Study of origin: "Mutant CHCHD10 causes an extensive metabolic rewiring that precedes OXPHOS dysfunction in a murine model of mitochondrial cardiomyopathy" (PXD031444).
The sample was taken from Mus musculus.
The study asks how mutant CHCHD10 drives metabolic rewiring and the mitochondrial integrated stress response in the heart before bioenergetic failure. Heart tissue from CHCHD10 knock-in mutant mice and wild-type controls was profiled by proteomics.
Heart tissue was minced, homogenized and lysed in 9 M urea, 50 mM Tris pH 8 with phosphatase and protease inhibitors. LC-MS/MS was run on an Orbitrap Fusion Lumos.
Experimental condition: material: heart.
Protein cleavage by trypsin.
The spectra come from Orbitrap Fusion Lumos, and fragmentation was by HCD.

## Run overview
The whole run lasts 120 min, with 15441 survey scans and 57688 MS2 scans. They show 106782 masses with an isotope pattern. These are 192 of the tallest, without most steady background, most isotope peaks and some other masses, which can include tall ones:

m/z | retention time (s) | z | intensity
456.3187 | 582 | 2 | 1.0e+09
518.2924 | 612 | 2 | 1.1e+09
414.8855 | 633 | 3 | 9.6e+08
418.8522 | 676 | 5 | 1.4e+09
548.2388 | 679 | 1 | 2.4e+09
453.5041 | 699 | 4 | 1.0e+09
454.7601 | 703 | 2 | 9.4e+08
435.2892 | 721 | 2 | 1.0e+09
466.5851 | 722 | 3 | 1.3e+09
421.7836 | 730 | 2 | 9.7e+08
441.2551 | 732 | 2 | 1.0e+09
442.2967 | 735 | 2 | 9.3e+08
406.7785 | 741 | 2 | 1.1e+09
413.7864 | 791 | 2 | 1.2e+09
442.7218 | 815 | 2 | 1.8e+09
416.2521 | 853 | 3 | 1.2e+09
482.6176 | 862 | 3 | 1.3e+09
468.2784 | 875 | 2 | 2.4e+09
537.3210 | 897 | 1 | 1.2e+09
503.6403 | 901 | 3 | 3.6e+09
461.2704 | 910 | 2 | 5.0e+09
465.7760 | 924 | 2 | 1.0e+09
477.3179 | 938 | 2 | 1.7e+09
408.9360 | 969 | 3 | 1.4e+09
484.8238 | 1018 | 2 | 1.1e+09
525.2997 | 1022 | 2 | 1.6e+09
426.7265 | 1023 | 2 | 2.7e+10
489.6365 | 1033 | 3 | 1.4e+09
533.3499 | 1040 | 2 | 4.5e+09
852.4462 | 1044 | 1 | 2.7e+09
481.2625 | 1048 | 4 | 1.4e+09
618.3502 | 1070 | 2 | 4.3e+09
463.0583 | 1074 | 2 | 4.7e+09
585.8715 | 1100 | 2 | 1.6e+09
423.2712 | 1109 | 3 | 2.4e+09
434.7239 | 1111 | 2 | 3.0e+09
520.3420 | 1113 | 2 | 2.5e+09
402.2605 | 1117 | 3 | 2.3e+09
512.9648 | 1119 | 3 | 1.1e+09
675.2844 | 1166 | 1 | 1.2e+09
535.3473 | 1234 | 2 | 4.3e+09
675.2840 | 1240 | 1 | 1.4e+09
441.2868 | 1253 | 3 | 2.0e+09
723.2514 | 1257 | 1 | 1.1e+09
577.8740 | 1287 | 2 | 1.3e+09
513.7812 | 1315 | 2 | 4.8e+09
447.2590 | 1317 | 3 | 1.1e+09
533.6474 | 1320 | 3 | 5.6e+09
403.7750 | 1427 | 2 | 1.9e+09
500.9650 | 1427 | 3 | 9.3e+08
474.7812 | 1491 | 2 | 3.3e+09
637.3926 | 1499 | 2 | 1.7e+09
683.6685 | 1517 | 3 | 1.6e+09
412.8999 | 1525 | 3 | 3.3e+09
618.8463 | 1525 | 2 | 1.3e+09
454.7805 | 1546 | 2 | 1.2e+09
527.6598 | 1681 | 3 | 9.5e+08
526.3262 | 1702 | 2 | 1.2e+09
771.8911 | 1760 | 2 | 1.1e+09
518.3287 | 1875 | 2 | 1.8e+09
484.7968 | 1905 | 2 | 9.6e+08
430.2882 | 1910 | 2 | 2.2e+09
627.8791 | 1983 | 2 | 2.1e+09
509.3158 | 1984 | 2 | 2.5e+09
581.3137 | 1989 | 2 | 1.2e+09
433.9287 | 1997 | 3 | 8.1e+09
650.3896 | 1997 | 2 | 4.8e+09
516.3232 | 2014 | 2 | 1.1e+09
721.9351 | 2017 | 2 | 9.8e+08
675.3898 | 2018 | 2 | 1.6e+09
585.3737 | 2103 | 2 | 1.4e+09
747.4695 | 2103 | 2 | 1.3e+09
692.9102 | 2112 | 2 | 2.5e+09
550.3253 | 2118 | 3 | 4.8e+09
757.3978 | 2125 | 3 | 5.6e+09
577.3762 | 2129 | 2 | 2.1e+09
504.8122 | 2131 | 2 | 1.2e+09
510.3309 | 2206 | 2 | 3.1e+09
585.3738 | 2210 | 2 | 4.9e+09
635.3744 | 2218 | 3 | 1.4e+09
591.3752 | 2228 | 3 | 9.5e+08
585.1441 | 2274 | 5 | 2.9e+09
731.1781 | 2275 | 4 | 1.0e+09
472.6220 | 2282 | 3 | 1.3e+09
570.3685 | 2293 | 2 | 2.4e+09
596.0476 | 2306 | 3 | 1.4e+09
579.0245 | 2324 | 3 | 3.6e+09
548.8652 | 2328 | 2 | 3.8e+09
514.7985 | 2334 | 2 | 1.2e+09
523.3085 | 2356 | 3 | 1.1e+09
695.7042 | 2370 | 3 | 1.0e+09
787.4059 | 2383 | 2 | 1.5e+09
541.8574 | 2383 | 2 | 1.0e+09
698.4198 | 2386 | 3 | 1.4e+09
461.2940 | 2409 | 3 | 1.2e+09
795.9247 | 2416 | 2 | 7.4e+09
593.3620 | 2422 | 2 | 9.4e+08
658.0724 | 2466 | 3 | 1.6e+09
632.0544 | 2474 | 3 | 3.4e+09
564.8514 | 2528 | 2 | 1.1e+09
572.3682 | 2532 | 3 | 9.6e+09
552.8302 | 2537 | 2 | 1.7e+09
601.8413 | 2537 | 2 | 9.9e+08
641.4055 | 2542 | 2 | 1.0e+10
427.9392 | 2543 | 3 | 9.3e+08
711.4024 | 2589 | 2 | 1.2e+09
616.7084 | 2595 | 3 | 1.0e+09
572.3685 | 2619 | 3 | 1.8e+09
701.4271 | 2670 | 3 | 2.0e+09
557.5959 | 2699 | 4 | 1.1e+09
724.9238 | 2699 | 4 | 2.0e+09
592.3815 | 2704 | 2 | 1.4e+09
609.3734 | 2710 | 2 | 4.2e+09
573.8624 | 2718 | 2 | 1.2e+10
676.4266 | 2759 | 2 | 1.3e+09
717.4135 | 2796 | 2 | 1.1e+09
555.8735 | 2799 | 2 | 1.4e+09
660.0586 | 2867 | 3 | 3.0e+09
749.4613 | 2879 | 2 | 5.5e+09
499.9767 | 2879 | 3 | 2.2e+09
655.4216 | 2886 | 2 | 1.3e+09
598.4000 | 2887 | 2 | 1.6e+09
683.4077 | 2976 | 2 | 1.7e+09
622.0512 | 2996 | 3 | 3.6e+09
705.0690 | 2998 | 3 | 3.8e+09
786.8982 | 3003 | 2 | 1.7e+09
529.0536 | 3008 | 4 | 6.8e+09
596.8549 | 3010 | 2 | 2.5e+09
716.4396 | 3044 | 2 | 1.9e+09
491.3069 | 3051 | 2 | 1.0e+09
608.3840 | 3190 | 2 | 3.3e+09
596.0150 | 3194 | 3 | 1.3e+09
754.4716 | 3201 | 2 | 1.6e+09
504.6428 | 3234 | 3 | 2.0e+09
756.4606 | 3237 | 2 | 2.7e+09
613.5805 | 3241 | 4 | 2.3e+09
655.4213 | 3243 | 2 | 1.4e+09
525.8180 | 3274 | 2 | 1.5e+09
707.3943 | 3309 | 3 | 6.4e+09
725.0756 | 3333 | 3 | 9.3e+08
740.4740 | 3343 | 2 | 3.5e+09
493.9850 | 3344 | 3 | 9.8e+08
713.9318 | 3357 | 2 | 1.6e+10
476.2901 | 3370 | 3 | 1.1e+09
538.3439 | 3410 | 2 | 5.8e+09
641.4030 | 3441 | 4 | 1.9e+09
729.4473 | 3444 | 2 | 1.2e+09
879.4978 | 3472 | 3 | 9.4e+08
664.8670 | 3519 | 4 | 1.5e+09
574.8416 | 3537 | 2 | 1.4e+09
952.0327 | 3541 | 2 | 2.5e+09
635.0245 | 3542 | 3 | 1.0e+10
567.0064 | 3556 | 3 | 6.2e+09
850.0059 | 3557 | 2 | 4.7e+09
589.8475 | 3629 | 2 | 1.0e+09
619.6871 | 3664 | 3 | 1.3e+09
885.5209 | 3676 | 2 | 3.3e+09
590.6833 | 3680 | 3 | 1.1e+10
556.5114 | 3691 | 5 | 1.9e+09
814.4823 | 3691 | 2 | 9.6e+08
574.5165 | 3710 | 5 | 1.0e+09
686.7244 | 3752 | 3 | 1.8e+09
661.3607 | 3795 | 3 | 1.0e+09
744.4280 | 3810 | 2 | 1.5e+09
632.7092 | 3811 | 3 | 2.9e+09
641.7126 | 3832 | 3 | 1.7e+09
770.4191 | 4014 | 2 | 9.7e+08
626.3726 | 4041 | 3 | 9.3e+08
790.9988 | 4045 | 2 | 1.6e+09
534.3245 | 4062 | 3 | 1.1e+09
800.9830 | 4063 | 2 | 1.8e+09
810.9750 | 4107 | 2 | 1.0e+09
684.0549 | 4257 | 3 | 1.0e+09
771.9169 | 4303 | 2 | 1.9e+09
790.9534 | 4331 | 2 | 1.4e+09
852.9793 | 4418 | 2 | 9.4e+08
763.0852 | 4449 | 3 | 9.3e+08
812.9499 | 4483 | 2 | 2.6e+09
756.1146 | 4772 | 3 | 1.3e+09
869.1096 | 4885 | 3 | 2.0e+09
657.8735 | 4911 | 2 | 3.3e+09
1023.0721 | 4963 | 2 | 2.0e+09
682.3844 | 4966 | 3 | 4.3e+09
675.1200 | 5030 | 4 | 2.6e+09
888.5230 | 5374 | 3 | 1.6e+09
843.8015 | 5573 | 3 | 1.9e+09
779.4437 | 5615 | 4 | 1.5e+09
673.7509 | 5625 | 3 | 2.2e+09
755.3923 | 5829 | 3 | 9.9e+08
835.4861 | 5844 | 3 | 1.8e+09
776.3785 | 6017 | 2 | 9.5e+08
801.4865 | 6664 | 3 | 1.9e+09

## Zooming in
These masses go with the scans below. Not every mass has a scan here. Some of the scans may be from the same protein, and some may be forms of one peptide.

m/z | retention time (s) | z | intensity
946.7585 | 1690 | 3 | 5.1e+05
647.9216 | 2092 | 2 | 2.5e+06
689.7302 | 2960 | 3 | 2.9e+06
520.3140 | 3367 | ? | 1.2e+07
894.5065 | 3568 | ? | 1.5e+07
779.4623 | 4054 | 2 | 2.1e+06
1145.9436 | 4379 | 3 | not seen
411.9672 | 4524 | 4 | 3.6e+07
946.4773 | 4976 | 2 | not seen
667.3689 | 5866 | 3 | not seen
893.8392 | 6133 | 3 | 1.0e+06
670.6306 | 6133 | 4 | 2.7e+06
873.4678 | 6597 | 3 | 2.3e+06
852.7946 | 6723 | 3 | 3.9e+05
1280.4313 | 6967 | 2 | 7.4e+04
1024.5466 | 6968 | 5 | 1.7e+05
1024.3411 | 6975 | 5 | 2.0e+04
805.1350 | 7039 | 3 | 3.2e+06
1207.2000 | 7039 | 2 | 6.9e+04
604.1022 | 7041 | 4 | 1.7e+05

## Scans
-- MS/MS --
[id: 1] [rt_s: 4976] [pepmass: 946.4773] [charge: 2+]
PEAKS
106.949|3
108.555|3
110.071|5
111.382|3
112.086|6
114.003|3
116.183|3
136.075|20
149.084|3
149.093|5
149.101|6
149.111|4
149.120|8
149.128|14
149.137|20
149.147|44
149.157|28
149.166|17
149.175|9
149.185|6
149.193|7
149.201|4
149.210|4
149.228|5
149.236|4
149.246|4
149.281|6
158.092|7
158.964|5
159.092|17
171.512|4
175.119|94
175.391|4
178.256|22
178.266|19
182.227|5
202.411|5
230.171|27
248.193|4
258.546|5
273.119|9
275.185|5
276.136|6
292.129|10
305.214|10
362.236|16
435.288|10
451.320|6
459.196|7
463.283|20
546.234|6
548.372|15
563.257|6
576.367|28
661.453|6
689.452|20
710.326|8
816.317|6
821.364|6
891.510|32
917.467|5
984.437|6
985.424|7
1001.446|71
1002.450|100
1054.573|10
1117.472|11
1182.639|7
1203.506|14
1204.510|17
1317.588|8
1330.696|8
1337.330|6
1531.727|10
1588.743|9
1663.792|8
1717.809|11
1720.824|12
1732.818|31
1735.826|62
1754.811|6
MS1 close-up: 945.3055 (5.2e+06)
Sequence: (+304.21)-GTLLSDYQFSWDR (confidence 99%)
Protein: Probable arginine--tRNA ligase, mitochondrial (Rars2, Q3U186)
Explained peaks:
  112.086 imm R-NH3
  136.075 imm Y
  158.092 y1-NH3
  159.092 imm W
  175.119 y1
  273.119 y2-NH3
  305.214 intact tag
  362.236 b1
  435.288 a2
  459.196 y3-NH3
  463.283 b2
  546.234 y4-NH3
  548.372 a3
  563.257 y4
  576.367 b3
  661.453 a4
  689.452 b4
  710.326 y5
  821.364 y6-NH3
  891.510 b6
  1001.446 y7
  1054.573 b7
  1182.639 b8
  1203.506 y9
  1204.510 y9 iso1

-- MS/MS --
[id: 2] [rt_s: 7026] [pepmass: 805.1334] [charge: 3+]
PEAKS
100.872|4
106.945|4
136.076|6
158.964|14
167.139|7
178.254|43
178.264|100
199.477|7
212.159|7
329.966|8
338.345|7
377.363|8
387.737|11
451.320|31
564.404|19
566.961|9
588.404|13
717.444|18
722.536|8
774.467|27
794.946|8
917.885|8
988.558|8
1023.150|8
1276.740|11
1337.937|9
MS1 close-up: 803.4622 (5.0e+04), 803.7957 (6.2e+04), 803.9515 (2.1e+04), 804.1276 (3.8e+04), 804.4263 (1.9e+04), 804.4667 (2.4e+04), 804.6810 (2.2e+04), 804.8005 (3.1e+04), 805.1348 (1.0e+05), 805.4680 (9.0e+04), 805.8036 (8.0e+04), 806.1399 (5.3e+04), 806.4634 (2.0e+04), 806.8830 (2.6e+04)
Sequence: (+304.21)-ALVEGVDQLLTDYQIK(+304.21) (confidence 90%)
Protein: Complement C5 (C5, P06684)
Explained peaks:
  136.076 imm Y
  451.320 y1
  564.404 y2
  588.404 b3
  717.444 b4
  774.467 b5
  988.558 b7

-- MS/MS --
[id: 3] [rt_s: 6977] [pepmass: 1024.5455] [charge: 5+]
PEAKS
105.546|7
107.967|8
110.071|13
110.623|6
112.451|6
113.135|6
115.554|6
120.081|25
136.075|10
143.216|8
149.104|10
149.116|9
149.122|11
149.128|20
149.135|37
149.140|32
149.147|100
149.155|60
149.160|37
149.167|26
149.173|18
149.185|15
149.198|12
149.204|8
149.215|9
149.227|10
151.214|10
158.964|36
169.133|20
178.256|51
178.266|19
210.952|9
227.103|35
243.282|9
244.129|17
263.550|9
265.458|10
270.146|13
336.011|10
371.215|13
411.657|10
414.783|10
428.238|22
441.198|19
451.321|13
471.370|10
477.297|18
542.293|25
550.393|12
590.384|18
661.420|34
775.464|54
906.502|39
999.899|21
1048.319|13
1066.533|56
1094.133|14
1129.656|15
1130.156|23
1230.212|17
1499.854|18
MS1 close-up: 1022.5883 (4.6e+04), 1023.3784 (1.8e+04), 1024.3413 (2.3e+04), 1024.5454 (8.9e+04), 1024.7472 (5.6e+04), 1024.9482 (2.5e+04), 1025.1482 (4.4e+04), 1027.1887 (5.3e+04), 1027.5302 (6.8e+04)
Sequence: (+304.21)-ATIANMC(+57.02)PEYGATAAFFPVDEVSIAYLLQTGREEDK(+304.21)VK(+304.21) as its M+1 isotope (confidence 90%)
Protein: Cytoplasmic aconitate hydratase (Aco1, P28271)
Explained peaks:
  120.081 imm F
  136.075 imm Y
  244.129 internal-ATA
  441.198 internal-PVDE
  451.321 y1
  477.297 b2
  550.393 y2
  590.384 b3
  661.420 b4
  775.464 b5
  906.502 b6
  999.899 y21+++
  1066.533 b7
  1094.133 y13++
  1129.656 y14++
  1130.156 y14++ iso1

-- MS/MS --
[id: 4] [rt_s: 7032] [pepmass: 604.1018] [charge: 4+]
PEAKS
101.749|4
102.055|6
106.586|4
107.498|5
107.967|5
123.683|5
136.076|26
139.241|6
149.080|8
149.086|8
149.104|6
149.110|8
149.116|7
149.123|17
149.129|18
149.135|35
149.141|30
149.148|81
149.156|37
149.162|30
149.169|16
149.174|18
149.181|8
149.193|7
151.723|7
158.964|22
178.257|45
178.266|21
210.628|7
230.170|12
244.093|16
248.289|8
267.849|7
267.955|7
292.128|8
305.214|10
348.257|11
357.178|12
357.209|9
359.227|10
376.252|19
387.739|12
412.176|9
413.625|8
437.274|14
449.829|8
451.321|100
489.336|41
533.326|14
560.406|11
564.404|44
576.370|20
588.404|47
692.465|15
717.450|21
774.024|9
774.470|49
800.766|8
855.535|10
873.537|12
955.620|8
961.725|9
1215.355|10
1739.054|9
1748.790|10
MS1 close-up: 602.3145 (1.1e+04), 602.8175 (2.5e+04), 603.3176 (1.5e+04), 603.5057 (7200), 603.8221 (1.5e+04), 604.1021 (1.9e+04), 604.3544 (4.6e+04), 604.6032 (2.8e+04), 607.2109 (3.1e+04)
Same neutral mass as scan 2, in a different charge state and at about the same time. The peaks in common include scan 2's b3, b4, b5, y1 and y2.
Sequence: (+304.21)-ALVEGVDQLLTDYQIK(+304.21) (confidence 99%)
Protein: Complement C5 (C5, P06684)
Explained peaks:
  102.055 imm E
  136.076 imm Y
  305.214 intact tag
  348.257 a1
  357.178 internal-DQL
  376.252 b1
  451.321 y1
  489.336 b2
  560.406 a3
  564.404 y2
  588.404 b3
  692.465 y3
  717.450 b4
  774.470 b5
  855.535 y4
  873.537 b6

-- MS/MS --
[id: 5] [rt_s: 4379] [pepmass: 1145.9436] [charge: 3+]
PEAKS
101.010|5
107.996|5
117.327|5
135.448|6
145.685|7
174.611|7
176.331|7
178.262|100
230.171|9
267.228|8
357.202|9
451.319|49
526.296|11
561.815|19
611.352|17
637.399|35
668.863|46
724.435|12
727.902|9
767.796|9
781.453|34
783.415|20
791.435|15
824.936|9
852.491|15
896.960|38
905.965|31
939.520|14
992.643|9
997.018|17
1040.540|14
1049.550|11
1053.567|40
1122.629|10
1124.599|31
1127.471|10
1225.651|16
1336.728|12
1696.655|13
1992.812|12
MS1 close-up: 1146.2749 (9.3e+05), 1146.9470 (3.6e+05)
Sequence: (+304.21)-SRQDLFAVDTQTGSVTSLTAGGSAGSWK(+304.21) (confidence 99%)
Protein: Acylamino-acid-releasing enzyme (Apeh, Q8R146)
Explained peaks:
  451.319 y1
  526.296 b6++
  561.815 b7++
  611.352 b8++
  637.399 y2
  668.863 b9++
  724.435 y3
  781.453 y4
  783.415 b11++
  791.435 b4
  824.936 b12-H2O++
  852.491 y5
  896.960 b14-H2O++
  905.965 b14++
  939.520 y6
  997.018 b16-H2O++
  1040.540 b17-H2O++
  1049.550 b17++
  1053.567 y8
  1122.629 b7
  1124.599 y9
  1225.651 y10
  1336.728 b9

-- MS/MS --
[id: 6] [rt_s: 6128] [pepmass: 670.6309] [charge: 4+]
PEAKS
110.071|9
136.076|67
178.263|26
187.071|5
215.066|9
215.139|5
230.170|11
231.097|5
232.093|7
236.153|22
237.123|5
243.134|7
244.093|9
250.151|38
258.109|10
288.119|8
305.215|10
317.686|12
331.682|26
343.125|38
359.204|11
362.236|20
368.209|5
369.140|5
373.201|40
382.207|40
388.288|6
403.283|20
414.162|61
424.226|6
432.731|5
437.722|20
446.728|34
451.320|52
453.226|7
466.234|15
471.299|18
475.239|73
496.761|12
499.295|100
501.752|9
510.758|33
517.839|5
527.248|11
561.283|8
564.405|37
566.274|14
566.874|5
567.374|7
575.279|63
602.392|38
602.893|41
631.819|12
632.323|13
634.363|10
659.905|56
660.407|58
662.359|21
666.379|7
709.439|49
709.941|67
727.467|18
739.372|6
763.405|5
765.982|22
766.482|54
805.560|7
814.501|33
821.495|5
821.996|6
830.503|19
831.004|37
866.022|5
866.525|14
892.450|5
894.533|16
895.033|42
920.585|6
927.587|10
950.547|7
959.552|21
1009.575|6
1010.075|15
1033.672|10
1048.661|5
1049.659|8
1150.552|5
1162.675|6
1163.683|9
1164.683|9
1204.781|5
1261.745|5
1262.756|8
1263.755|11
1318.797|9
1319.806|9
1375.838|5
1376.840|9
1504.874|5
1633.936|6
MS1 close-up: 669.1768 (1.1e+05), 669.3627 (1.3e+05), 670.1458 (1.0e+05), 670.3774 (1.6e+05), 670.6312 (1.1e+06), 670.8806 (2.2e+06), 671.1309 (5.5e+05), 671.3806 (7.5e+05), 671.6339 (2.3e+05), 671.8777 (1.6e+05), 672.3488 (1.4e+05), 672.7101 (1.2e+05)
Sequence: (+304.21)-GHYTEGAELVDAVLDVVRK(+304.21) (confidence 99%)
Protein: Tubulin beta-4A chain (Tubb4a, Q9D6F9)
Explained peaks:
  110.071 imm H
  136.076 imm Y
  187.071 internal-EG
  215.139 internal-EL-CO
  231.097 internal-TE
  243.134 internal-EL
  250.151 b2++
  258.109 internal-EGA
  288.119 internal-TEG
  305.215 intact tag
  331.682 b3++
  362.236 b1
  373.201 b4-H2O++
  382.207 b4++
  403.283 y4++
  437.722 b5-H2O++
  446.728 b5++
  451.320 y1
  466.234 b6-H2O++
  471.299 a2
  475.239 b6++
  499.295 b2
  501.752 b7-H2O++
  510.758 b7++
  566.274 b8-H2O++
  566.874 y7++
  575.279 b8++
  602.392 y8++
  602.893 y8++ iso1
  631.819 b9++
  632.323 b9++ iso1
  634.363 a3
  659.905 y9++
  660.407 y9++ iso1
  662.359 b3
  666.379 parent-NH3++++
  709.439 y10++
  709.941 y10++ iso1
  763.405 b4
  765.982 y11++
  805.560 y4
  821.495 y12-H2O++
  821.996 y12-NH3++
  830.503 y12++
  831.004 y12++ iso1
  866.022 y13++
  892.450 b5
  894.533 y14++
  920.585 y5
  950.547 y15-NH3++
  1009.575 y16++
  1033.672 y6
  1318.797 y9
  1319.806 y9 iso1

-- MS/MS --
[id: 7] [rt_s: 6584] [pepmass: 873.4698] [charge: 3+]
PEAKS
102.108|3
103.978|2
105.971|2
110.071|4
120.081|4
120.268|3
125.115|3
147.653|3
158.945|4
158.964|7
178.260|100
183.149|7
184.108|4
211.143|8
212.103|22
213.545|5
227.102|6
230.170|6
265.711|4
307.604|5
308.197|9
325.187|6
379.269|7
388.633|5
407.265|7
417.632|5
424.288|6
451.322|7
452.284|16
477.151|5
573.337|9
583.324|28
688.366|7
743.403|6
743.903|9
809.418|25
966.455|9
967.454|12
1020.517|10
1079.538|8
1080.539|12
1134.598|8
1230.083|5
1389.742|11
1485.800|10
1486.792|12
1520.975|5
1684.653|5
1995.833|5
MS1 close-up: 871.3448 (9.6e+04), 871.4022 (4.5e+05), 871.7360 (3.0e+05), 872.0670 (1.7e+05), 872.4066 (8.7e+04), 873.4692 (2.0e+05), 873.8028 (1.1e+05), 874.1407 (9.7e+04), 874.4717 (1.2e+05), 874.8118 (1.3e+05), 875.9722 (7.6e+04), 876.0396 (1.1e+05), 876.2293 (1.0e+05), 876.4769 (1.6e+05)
Sequence: (+304.21)-FMPEPNLPPLVLYDDTSLPR (confidence 90%)
Protein: Glutamyl-tRNA(Gln) amidotransferase subunit B, mitochondrial (Gatb, Q99JT1)
Explained peaks:
  120.081 imm F
  308.197 internal-LPP
  325.187 internal-PNL
  407.265 internal-PPLV
  424.288 a1
  452.284 b1
  573.337 y5
  583.324 b2
  688.366 y6
  743.403 y13++
  743.903 y13++ iso1
  809.418 b4
  966.455 y8
  1020.517 b6
  1079.538 y9
  1485.800 y13
  1486.792 y13 iso1

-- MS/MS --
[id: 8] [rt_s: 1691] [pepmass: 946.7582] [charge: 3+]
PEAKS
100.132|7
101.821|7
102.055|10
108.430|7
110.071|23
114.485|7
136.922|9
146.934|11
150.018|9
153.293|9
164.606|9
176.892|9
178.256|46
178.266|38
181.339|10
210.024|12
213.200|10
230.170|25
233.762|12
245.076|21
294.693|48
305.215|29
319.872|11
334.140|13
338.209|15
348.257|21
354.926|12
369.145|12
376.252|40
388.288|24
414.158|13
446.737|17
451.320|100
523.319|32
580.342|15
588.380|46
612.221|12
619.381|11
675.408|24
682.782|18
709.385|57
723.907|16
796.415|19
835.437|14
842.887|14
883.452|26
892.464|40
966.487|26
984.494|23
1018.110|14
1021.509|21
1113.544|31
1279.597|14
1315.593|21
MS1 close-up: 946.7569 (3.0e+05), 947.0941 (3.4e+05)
Sequence: (+304.21)-AFGESSTESDEDEEEGC(+57.02)SHK(+304.21) (confidence 99%)
Protein: E3 ubiquitin-protein ligase PPP1R11 (Ppp1r11, Q8K1L5)
Explained peaks:
  102.055 imm E
  110.071 imm H
  245.076 internal-DE
  294.693 y2++
  305.215 intact tag
  334.140 internal-FGE
  338.209 y3++
  348.257 a1
  376.252 b1
  446.737 y5++
  451.320 y1
  523.319 b2
  580.342 b3
  588.380 y2
  675.408 y3
  709.385 b4
  796.415 b5
  835.437 y4
  883.452 b6
  892.464 y5
  966.487 b7-H2O
  984.494 b7
  1021.509 y6
  1113.544 b8
  1279.597 y8
  1315.593 b10

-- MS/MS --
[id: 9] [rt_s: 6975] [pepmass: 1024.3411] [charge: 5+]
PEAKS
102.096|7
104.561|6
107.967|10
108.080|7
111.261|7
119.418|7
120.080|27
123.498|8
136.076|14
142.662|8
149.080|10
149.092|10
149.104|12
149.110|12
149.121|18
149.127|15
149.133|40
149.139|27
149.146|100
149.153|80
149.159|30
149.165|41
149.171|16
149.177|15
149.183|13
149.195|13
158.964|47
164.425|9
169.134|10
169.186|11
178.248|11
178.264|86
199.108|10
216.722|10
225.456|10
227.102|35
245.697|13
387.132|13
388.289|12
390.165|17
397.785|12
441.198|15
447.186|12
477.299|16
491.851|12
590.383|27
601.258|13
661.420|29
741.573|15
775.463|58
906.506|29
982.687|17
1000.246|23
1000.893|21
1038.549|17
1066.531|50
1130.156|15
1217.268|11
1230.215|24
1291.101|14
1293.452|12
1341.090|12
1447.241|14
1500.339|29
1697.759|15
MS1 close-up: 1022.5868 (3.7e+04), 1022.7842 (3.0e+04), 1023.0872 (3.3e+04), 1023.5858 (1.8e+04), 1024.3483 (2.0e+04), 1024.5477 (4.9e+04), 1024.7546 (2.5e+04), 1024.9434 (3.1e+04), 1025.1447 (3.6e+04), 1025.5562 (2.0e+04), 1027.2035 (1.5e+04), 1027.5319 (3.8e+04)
Sequence: (+304.21)-ATIANMC(+57.02)PEYGATAAFFPVDEVSIAYLLQTGREEDK(+304.21)VK(+304.21) (confidence 60%) or other (confidence 40%)
Protein: Cytoplasmic aconitate hydratase (Aco1, P28271), if the peptide is right
Explained peaks:
  120.080 imm F
  136.076 imm Y
  387.132 internal-C(+57.02)PE
  390.165 internal-PEY
  441.198 internal-PVDE
  447.186 internal-PEYG
  477.299 b2
  491.851 y3++
  590.383 b3
  661.420 b4
  775.463 b5
  906.506 b6
  982.687 y3
  1066.531 b7

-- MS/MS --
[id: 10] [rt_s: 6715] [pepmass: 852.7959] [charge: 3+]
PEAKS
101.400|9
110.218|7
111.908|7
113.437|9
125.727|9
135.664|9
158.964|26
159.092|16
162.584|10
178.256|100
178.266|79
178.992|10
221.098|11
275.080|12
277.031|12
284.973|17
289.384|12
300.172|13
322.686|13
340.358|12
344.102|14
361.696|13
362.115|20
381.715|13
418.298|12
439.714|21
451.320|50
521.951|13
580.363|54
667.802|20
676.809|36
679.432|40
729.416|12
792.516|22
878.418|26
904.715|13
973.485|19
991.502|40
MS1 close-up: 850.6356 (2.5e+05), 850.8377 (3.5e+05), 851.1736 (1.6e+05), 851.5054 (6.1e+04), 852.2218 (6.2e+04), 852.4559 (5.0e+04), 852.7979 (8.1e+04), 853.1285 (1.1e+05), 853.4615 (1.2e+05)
Sequence: (+304.21)-QDENSIC(+57.02)NSLLWLVEK(+304.21) (confidence 90%)
Protein: Complement C5 (C5, P06684)
Explained peaks:
  159.092 imm W
  344.102 internal-C(+57.02)NS-H2O
  362.115 internal-C(+57.02)NS
  451.320 y1
  580.363 y2
  679.432 y3
  792.516 y4
  878.418 b5
  973.485 b6-H2O
  991.502 b6

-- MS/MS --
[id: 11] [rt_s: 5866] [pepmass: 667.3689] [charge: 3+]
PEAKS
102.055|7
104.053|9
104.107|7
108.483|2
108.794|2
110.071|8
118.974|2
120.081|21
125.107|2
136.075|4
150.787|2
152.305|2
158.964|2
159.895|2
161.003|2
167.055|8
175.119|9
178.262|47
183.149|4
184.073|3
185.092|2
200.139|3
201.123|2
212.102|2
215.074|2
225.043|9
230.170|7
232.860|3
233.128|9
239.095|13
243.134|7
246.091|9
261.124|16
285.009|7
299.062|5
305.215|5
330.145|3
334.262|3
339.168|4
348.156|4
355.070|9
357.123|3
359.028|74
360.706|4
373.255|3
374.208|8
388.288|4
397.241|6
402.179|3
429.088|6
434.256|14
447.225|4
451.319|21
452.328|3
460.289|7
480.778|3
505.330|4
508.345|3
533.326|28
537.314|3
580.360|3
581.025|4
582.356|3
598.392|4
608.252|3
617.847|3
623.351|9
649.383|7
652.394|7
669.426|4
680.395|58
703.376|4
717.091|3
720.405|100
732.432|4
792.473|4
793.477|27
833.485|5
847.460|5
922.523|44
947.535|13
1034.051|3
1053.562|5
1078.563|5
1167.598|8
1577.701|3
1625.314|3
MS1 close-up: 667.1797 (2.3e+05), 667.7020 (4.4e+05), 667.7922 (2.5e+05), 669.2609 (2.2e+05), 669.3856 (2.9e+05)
Sequence: (+304.21)-EVFLEMNIPYSVVR (confidence 99%)
Protein: Complement C5 (C5, P06684)
Explained peaks:
  102.055 imm E
  104.053 imm M
  120.081 imm F
  136.075 imm Y
  175.119 y1
  233.128 internal-PY-CO
  243.134 internal-LE
  246.091 internal-MN
  261.124 internal-PY
  305.215 intact tag
  330.145 internal-PYS-H2O
  348.156 internal-PYS
  360.706 y6++
  373.255 y3
  374.208 internal-IPY
  434.256 b1
  447.225 internal-PYSV
  460.289 y4
  505.330 a2
  533.326 b2
  623.351 y5
  652.394 a3
  680.395 b3
  703.376 y6-NH3
  720.405 y6
  793.477 b4
  833.485 y7
  922.523 b5
  947.535 y8
  1053.562 b6
  1078.563 y9
  1167.598 b7

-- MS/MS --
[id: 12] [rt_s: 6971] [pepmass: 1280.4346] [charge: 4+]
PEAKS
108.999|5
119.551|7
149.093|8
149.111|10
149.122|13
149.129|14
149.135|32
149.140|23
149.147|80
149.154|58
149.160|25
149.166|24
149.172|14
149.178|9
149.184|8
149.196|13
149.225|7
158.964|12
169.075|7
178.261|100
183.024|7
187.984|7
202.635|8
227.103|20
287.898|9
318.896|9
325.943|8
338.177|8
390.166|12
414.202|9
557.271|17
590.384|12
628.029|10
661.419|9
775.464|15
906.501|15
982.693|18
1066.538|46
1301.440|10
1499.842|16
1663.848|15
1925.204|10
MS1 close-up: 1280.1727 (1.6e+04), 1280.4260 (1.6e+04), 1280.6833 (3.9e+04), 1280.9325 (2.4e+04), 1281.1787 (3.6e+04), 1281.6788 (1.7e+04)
Sequence: (+304.21)-ATIANMC(+57.02)PEYGATAAFFPVDEVSIAYLLQTGREEDK(+304.21)VK(+304.21) as its M+1 isotope (confidence 55%) or other (confidence 45%)
Protein: Cytoplasmic aconitate hydratase (Aco1, P28271), if the peptide is right
Explained peaks:
  590.384 b3
  661.419 b4
  775.464 b5
  906.501 b6
  982.693 y3
  1066.538 b7

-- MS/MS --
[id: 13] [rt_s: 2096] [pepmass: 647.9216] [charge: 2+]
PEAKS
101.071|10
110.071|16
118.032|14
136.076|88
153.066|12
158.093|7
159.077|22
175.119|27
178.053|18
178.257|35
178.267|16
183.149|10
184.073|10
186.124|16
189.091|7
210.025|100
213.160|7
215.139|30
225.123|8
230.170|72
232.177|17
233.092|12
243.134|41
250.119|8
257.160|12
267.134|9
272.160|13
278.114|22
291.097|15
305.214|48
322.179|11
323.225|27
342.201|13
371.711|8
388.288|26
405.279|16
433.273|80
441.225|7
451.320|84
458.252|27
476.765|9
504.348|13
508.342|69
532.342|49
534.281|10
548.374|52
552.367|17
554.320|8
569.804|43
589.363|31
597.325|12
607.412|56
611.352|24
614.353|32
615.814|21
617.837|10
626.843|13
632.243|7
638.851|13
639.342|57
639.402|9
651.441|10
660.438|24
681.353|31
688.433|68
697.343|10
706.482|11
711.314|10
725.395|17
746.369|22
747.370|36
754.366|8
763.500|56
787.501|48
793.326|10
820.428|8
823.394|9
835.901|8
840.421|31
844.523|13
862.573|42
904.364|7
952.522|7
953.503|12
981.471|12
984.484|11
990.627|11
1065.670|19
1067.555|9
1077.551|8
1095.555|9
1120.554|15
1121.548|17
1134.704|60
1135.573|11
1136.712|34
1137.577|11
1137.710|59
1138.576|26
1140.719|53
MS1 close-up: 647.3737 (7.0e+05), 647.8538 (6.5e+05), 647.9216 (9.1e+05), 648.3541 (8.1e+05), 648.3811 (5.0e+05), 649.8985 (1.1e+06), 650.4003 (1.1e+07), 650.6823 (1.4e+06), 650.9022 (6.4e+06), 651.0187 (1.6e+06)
Sequence: (+304.21)-QVGVVGK(+304.21) (confidence 99%)
Protein: Cytoplasmic aconitate hydratase (Aco1, P28271)
Explained peaks:
  101.071 imm Q
  305.214 intact tag
  405.279 a1
  433.273 b1
  451.320 y1
  504.348 a2
  508.342 y2
  532.342 b2
  589.363 b3
  607.412 y3
  639.402 parent-NH3++
  660.438 a4
  688.433 b4
  706.482 y4
  763.500 y5
  787.501 b5
  844.523 b6
  862.573 y6

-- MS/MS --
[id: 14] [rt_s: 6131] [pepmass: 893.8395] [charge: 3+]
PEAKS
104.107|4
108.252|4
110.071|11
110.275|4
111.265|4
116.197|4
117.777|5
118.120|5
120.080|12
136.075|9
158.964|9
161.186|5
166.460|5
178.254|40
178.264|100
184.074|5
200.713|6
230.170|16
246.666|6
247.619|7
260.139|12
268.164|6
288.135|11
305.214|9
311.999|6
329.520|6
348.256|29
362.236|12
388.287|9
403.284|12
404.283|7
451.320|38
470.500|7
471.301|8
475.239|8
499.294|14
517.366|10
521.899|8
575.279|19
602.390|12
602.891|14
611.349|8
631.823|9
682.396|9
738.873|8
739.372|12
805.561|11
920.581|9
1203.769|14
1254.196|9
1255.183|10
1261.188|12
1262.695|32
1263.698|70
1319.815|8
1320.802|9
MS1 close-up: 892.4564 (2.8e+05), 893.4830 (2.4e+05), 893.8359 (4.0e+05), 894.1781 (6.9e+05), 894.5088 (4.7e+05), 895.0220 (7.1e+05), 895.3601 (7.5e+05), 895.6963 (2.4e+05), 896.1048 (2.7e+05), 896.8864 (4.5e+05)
Same neutral mass as scan 6, at another charge and at about the same time. Recurring here: that scan's b6++, b8++, b9++, y1, y4, y4++, y5 and y8++.
Sequence: (+304.21)-GHYTEGAELVDAVLDVVRK(+304.21) (confidence 99%)
Protein: Tubulin beta-4A chain (Tubb4a, Q9D6F9)
Explained peaks:
  110.071 imm H
  136.075 imm Y
  305.214 intact tag
  362.236 b1
  403.284 y4++
  451.320 y1
  471.301 a2
  475.239 b6++
  499.294 b2
  575.279 b8++
  602.390 y8++
  602.891 y8++ iso1
  631.823 b9++
  738.873 b11++
  739.372 b11++ iso1
  805.561 y4
  920.581 y5
  1203.769 y8

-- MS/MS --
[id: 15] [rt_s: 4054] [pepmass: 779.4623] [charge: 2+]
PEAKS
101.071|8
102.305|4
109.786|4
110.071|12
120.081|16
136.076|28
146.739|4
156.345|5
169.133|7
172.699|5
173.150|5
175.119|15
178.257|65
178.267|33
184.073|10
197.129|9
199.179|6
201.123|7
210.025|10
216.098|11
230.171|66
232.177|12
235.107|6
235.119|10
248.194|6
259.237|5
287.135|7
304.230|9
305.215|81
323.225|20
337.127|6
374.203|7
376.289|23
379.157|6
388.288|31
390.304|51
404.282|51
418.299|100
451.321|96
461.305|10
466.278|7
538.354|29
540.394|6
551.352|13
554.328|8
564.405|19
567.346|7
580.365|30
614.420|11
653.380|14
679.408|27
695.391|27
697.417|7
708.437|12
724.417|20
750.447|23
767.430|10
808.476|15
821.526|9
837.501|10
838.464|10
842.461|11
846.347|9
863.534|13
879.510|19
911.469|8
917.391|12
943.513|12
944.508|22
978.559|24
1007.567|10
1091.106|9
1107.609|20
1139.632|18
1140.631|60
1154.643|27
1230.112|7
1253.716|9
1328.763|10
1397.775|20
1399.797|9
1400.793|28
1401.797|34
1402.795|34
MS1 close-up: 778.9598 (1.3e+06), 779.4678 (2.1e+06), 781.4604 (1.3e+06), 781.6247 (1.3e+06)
Sequence: (+304.21)-VFQALDEK(+304.21) (confidence 99%)
Protein: Complement C5 (C5, P06684)
Explained peaks:
  101.071 imm Q
  120.081 imm F
  305.215 intact tag
  376.289 a1
  404.282 b1
  451.321 y1
  551.352 b2
  580.365 y2
  679.408 b3
  695.391 y3
  750.447 b4
  808.476 y4
  863.534 b5
  879.510 y5
  978.559 b6
  1007.567 y6
  1107.609 b7
  1154.643 y7

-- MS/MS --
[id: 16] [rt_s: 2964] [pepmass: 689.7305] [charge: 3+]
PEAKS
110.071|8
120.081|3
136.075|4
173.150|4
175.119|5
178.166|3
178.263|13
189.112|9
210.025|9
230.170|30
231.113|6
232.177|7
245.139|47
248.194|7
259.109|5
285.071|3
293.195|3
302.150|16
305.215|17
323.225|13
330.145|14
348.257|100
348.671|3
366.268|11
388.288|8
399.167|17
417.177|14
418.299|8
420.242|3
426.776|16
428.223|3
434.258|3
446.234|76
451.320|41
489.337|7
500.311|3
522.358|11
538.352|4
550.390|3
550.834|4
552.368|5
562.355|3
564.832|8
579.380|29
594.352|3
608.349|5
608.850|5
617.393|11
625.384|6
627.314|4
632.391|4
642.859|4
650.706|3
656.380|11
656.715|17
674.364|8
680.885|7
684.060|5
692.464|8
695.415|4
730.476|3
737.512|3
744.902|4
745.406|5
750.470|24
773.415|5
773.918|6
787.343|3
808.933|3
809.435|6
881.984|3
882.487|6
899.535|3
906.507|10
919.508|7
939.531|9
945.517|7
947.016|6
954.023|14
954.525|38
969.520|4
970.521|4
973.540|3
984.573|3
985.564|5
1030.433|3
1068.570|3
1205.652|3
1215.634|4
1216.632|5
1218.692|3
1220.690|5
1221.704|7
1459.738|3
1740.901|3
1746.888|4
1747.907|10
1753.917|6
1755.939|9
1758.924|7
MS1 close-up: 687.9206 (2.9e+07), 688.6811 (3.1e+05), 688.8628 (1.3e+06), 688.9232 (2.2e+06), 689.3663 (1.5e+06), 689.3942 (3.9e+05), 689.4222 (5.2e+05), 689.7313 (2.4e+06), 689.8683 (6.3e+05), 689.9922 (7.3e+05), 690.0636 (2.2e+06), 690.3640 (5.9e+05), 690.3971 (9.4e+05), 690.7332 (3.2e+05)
Sequence: (+304.21)-K(+304.21)DFESC(+57.02)LGAK(+304.21) (confidence 99%)
Protein: Cytoplasmic aconitate hydratase (Aco1, P28271)
Explained peaks:
  120.081 imm F
  305.215 intact tag
  426.776 b2++
  451.320 y1
  500.311 b3++
  522.358 y2
  562.355 y3-NH3
  564.832 b4++
  579.380 y3
  608.349 b5++
  608.850 b5++ iso1
  684.060 parent-NH3+++
  692.464 y4
  737.512 b1
  744.902 b7++
  745.406 b7++ iso1
  773.415 b8++
  773.918 b8++ iso1
  808.933 b9++
  939.531 y6
  1068.570 y7
  1215.634 y8
  1216.632 y8 iso1

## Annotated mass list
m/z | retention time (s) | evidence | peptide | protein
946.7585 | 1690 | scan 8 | (+304.21)-AFGESSTESDEDEEEGC(+57.02)SHK(+304.21) | Ppp1r11
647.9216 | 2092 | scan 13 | (+304.21)-QVGVVGK(+304.21) | Aco1
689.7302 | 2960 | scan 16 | (+304.21)-K(+304.21)DFESC(+57.02)LGAK(+304.21) | Aco1
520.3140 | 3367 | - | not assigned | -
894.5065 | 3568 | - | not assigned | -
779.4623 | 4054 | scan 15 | (+304.21)-VFQALDEK(+304.21) | C5
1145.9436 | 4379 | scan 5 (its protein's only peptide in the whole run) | (+304.21)-SRQDLFAVDTQTGSVTSLTAGGSAGSWK(+304.21) | Apeh (rests on one peptide)
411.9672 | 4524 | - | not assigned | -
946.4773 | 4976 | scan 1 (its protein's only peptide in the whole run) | (+304.21)-GTLLSDYQFSWDR | Rars2 (rests on one peptide)
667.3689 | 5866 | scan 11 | (+304.21)-EVFLEMNIPYSVVR | C5
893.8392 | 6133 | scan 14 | (+304.21)-GHYTEGAELVDAVLDVVRK(+304.21) | Tubb4a
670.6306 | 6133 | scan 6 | (+304.21)-GHYTEGAELVDAVLDVVRK(+304.21) | Tubb4a
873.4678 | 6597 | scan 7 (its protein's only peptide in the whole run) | (+304.21)-FMPEPNLPPLVLYDDTSLPR | Gatb (rests on one peptide)
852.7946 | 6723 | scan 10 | (+304.21)-QDENSIC(+57.02)NSLLWLVEK(+304.21) | C5
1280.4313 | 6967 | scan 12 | (+304.21)-ATIANMC(+57.02)PEYGATAAFFPVDEVSIAYLLQTGREEDK(+304.21)VK(+304.21) as its M+1 isotope (uncertain) | Aco1, if the peptide is right
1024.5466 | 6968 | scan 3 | (+304.21)-ATIANMC(+57.02)PEYGATAAFFPVDEVSIAYLLQTGREEDK(+304.21)VK(+304.21) as its M+1 isotope | Aco1
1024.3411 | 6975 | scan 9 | (+304.21)-ATIANMC(+57.02)PEYGATAAFFPVDEVSIAYLLQTGREEDK(+304.21)VK(+304.21) (uncertain) | Aco1, if the peptide is right
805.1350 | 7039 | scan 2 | (+304.21)-ALVEGVDQLLTDYQIK(+304.21) | C5
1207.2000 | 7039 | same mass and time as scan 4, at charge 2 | (+304.21)-ALVEGVDQLLTDYQIK(+304.21) | C5
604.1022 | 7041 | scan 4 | (+304.21)-ALVEGVDQLLTDYQIK(+304.21) | C5

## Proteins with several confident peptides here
- Scans 2, 4, 10, 11 and 15: 4 peptides of Complement C5 (C5, P06684). These scans cover residues 623-630, 826-839, 1099-1114 and 1445-1460 of its 1680 residues.
- Scans 3, 13 and 16: 3 peptides of Cytoplasmic aconitate hydratase (Aco1, P28271). These scans cover residues 270-276, 294-331 and 387-396 of its 889 residues. Scans 9 and 12 may belong here too.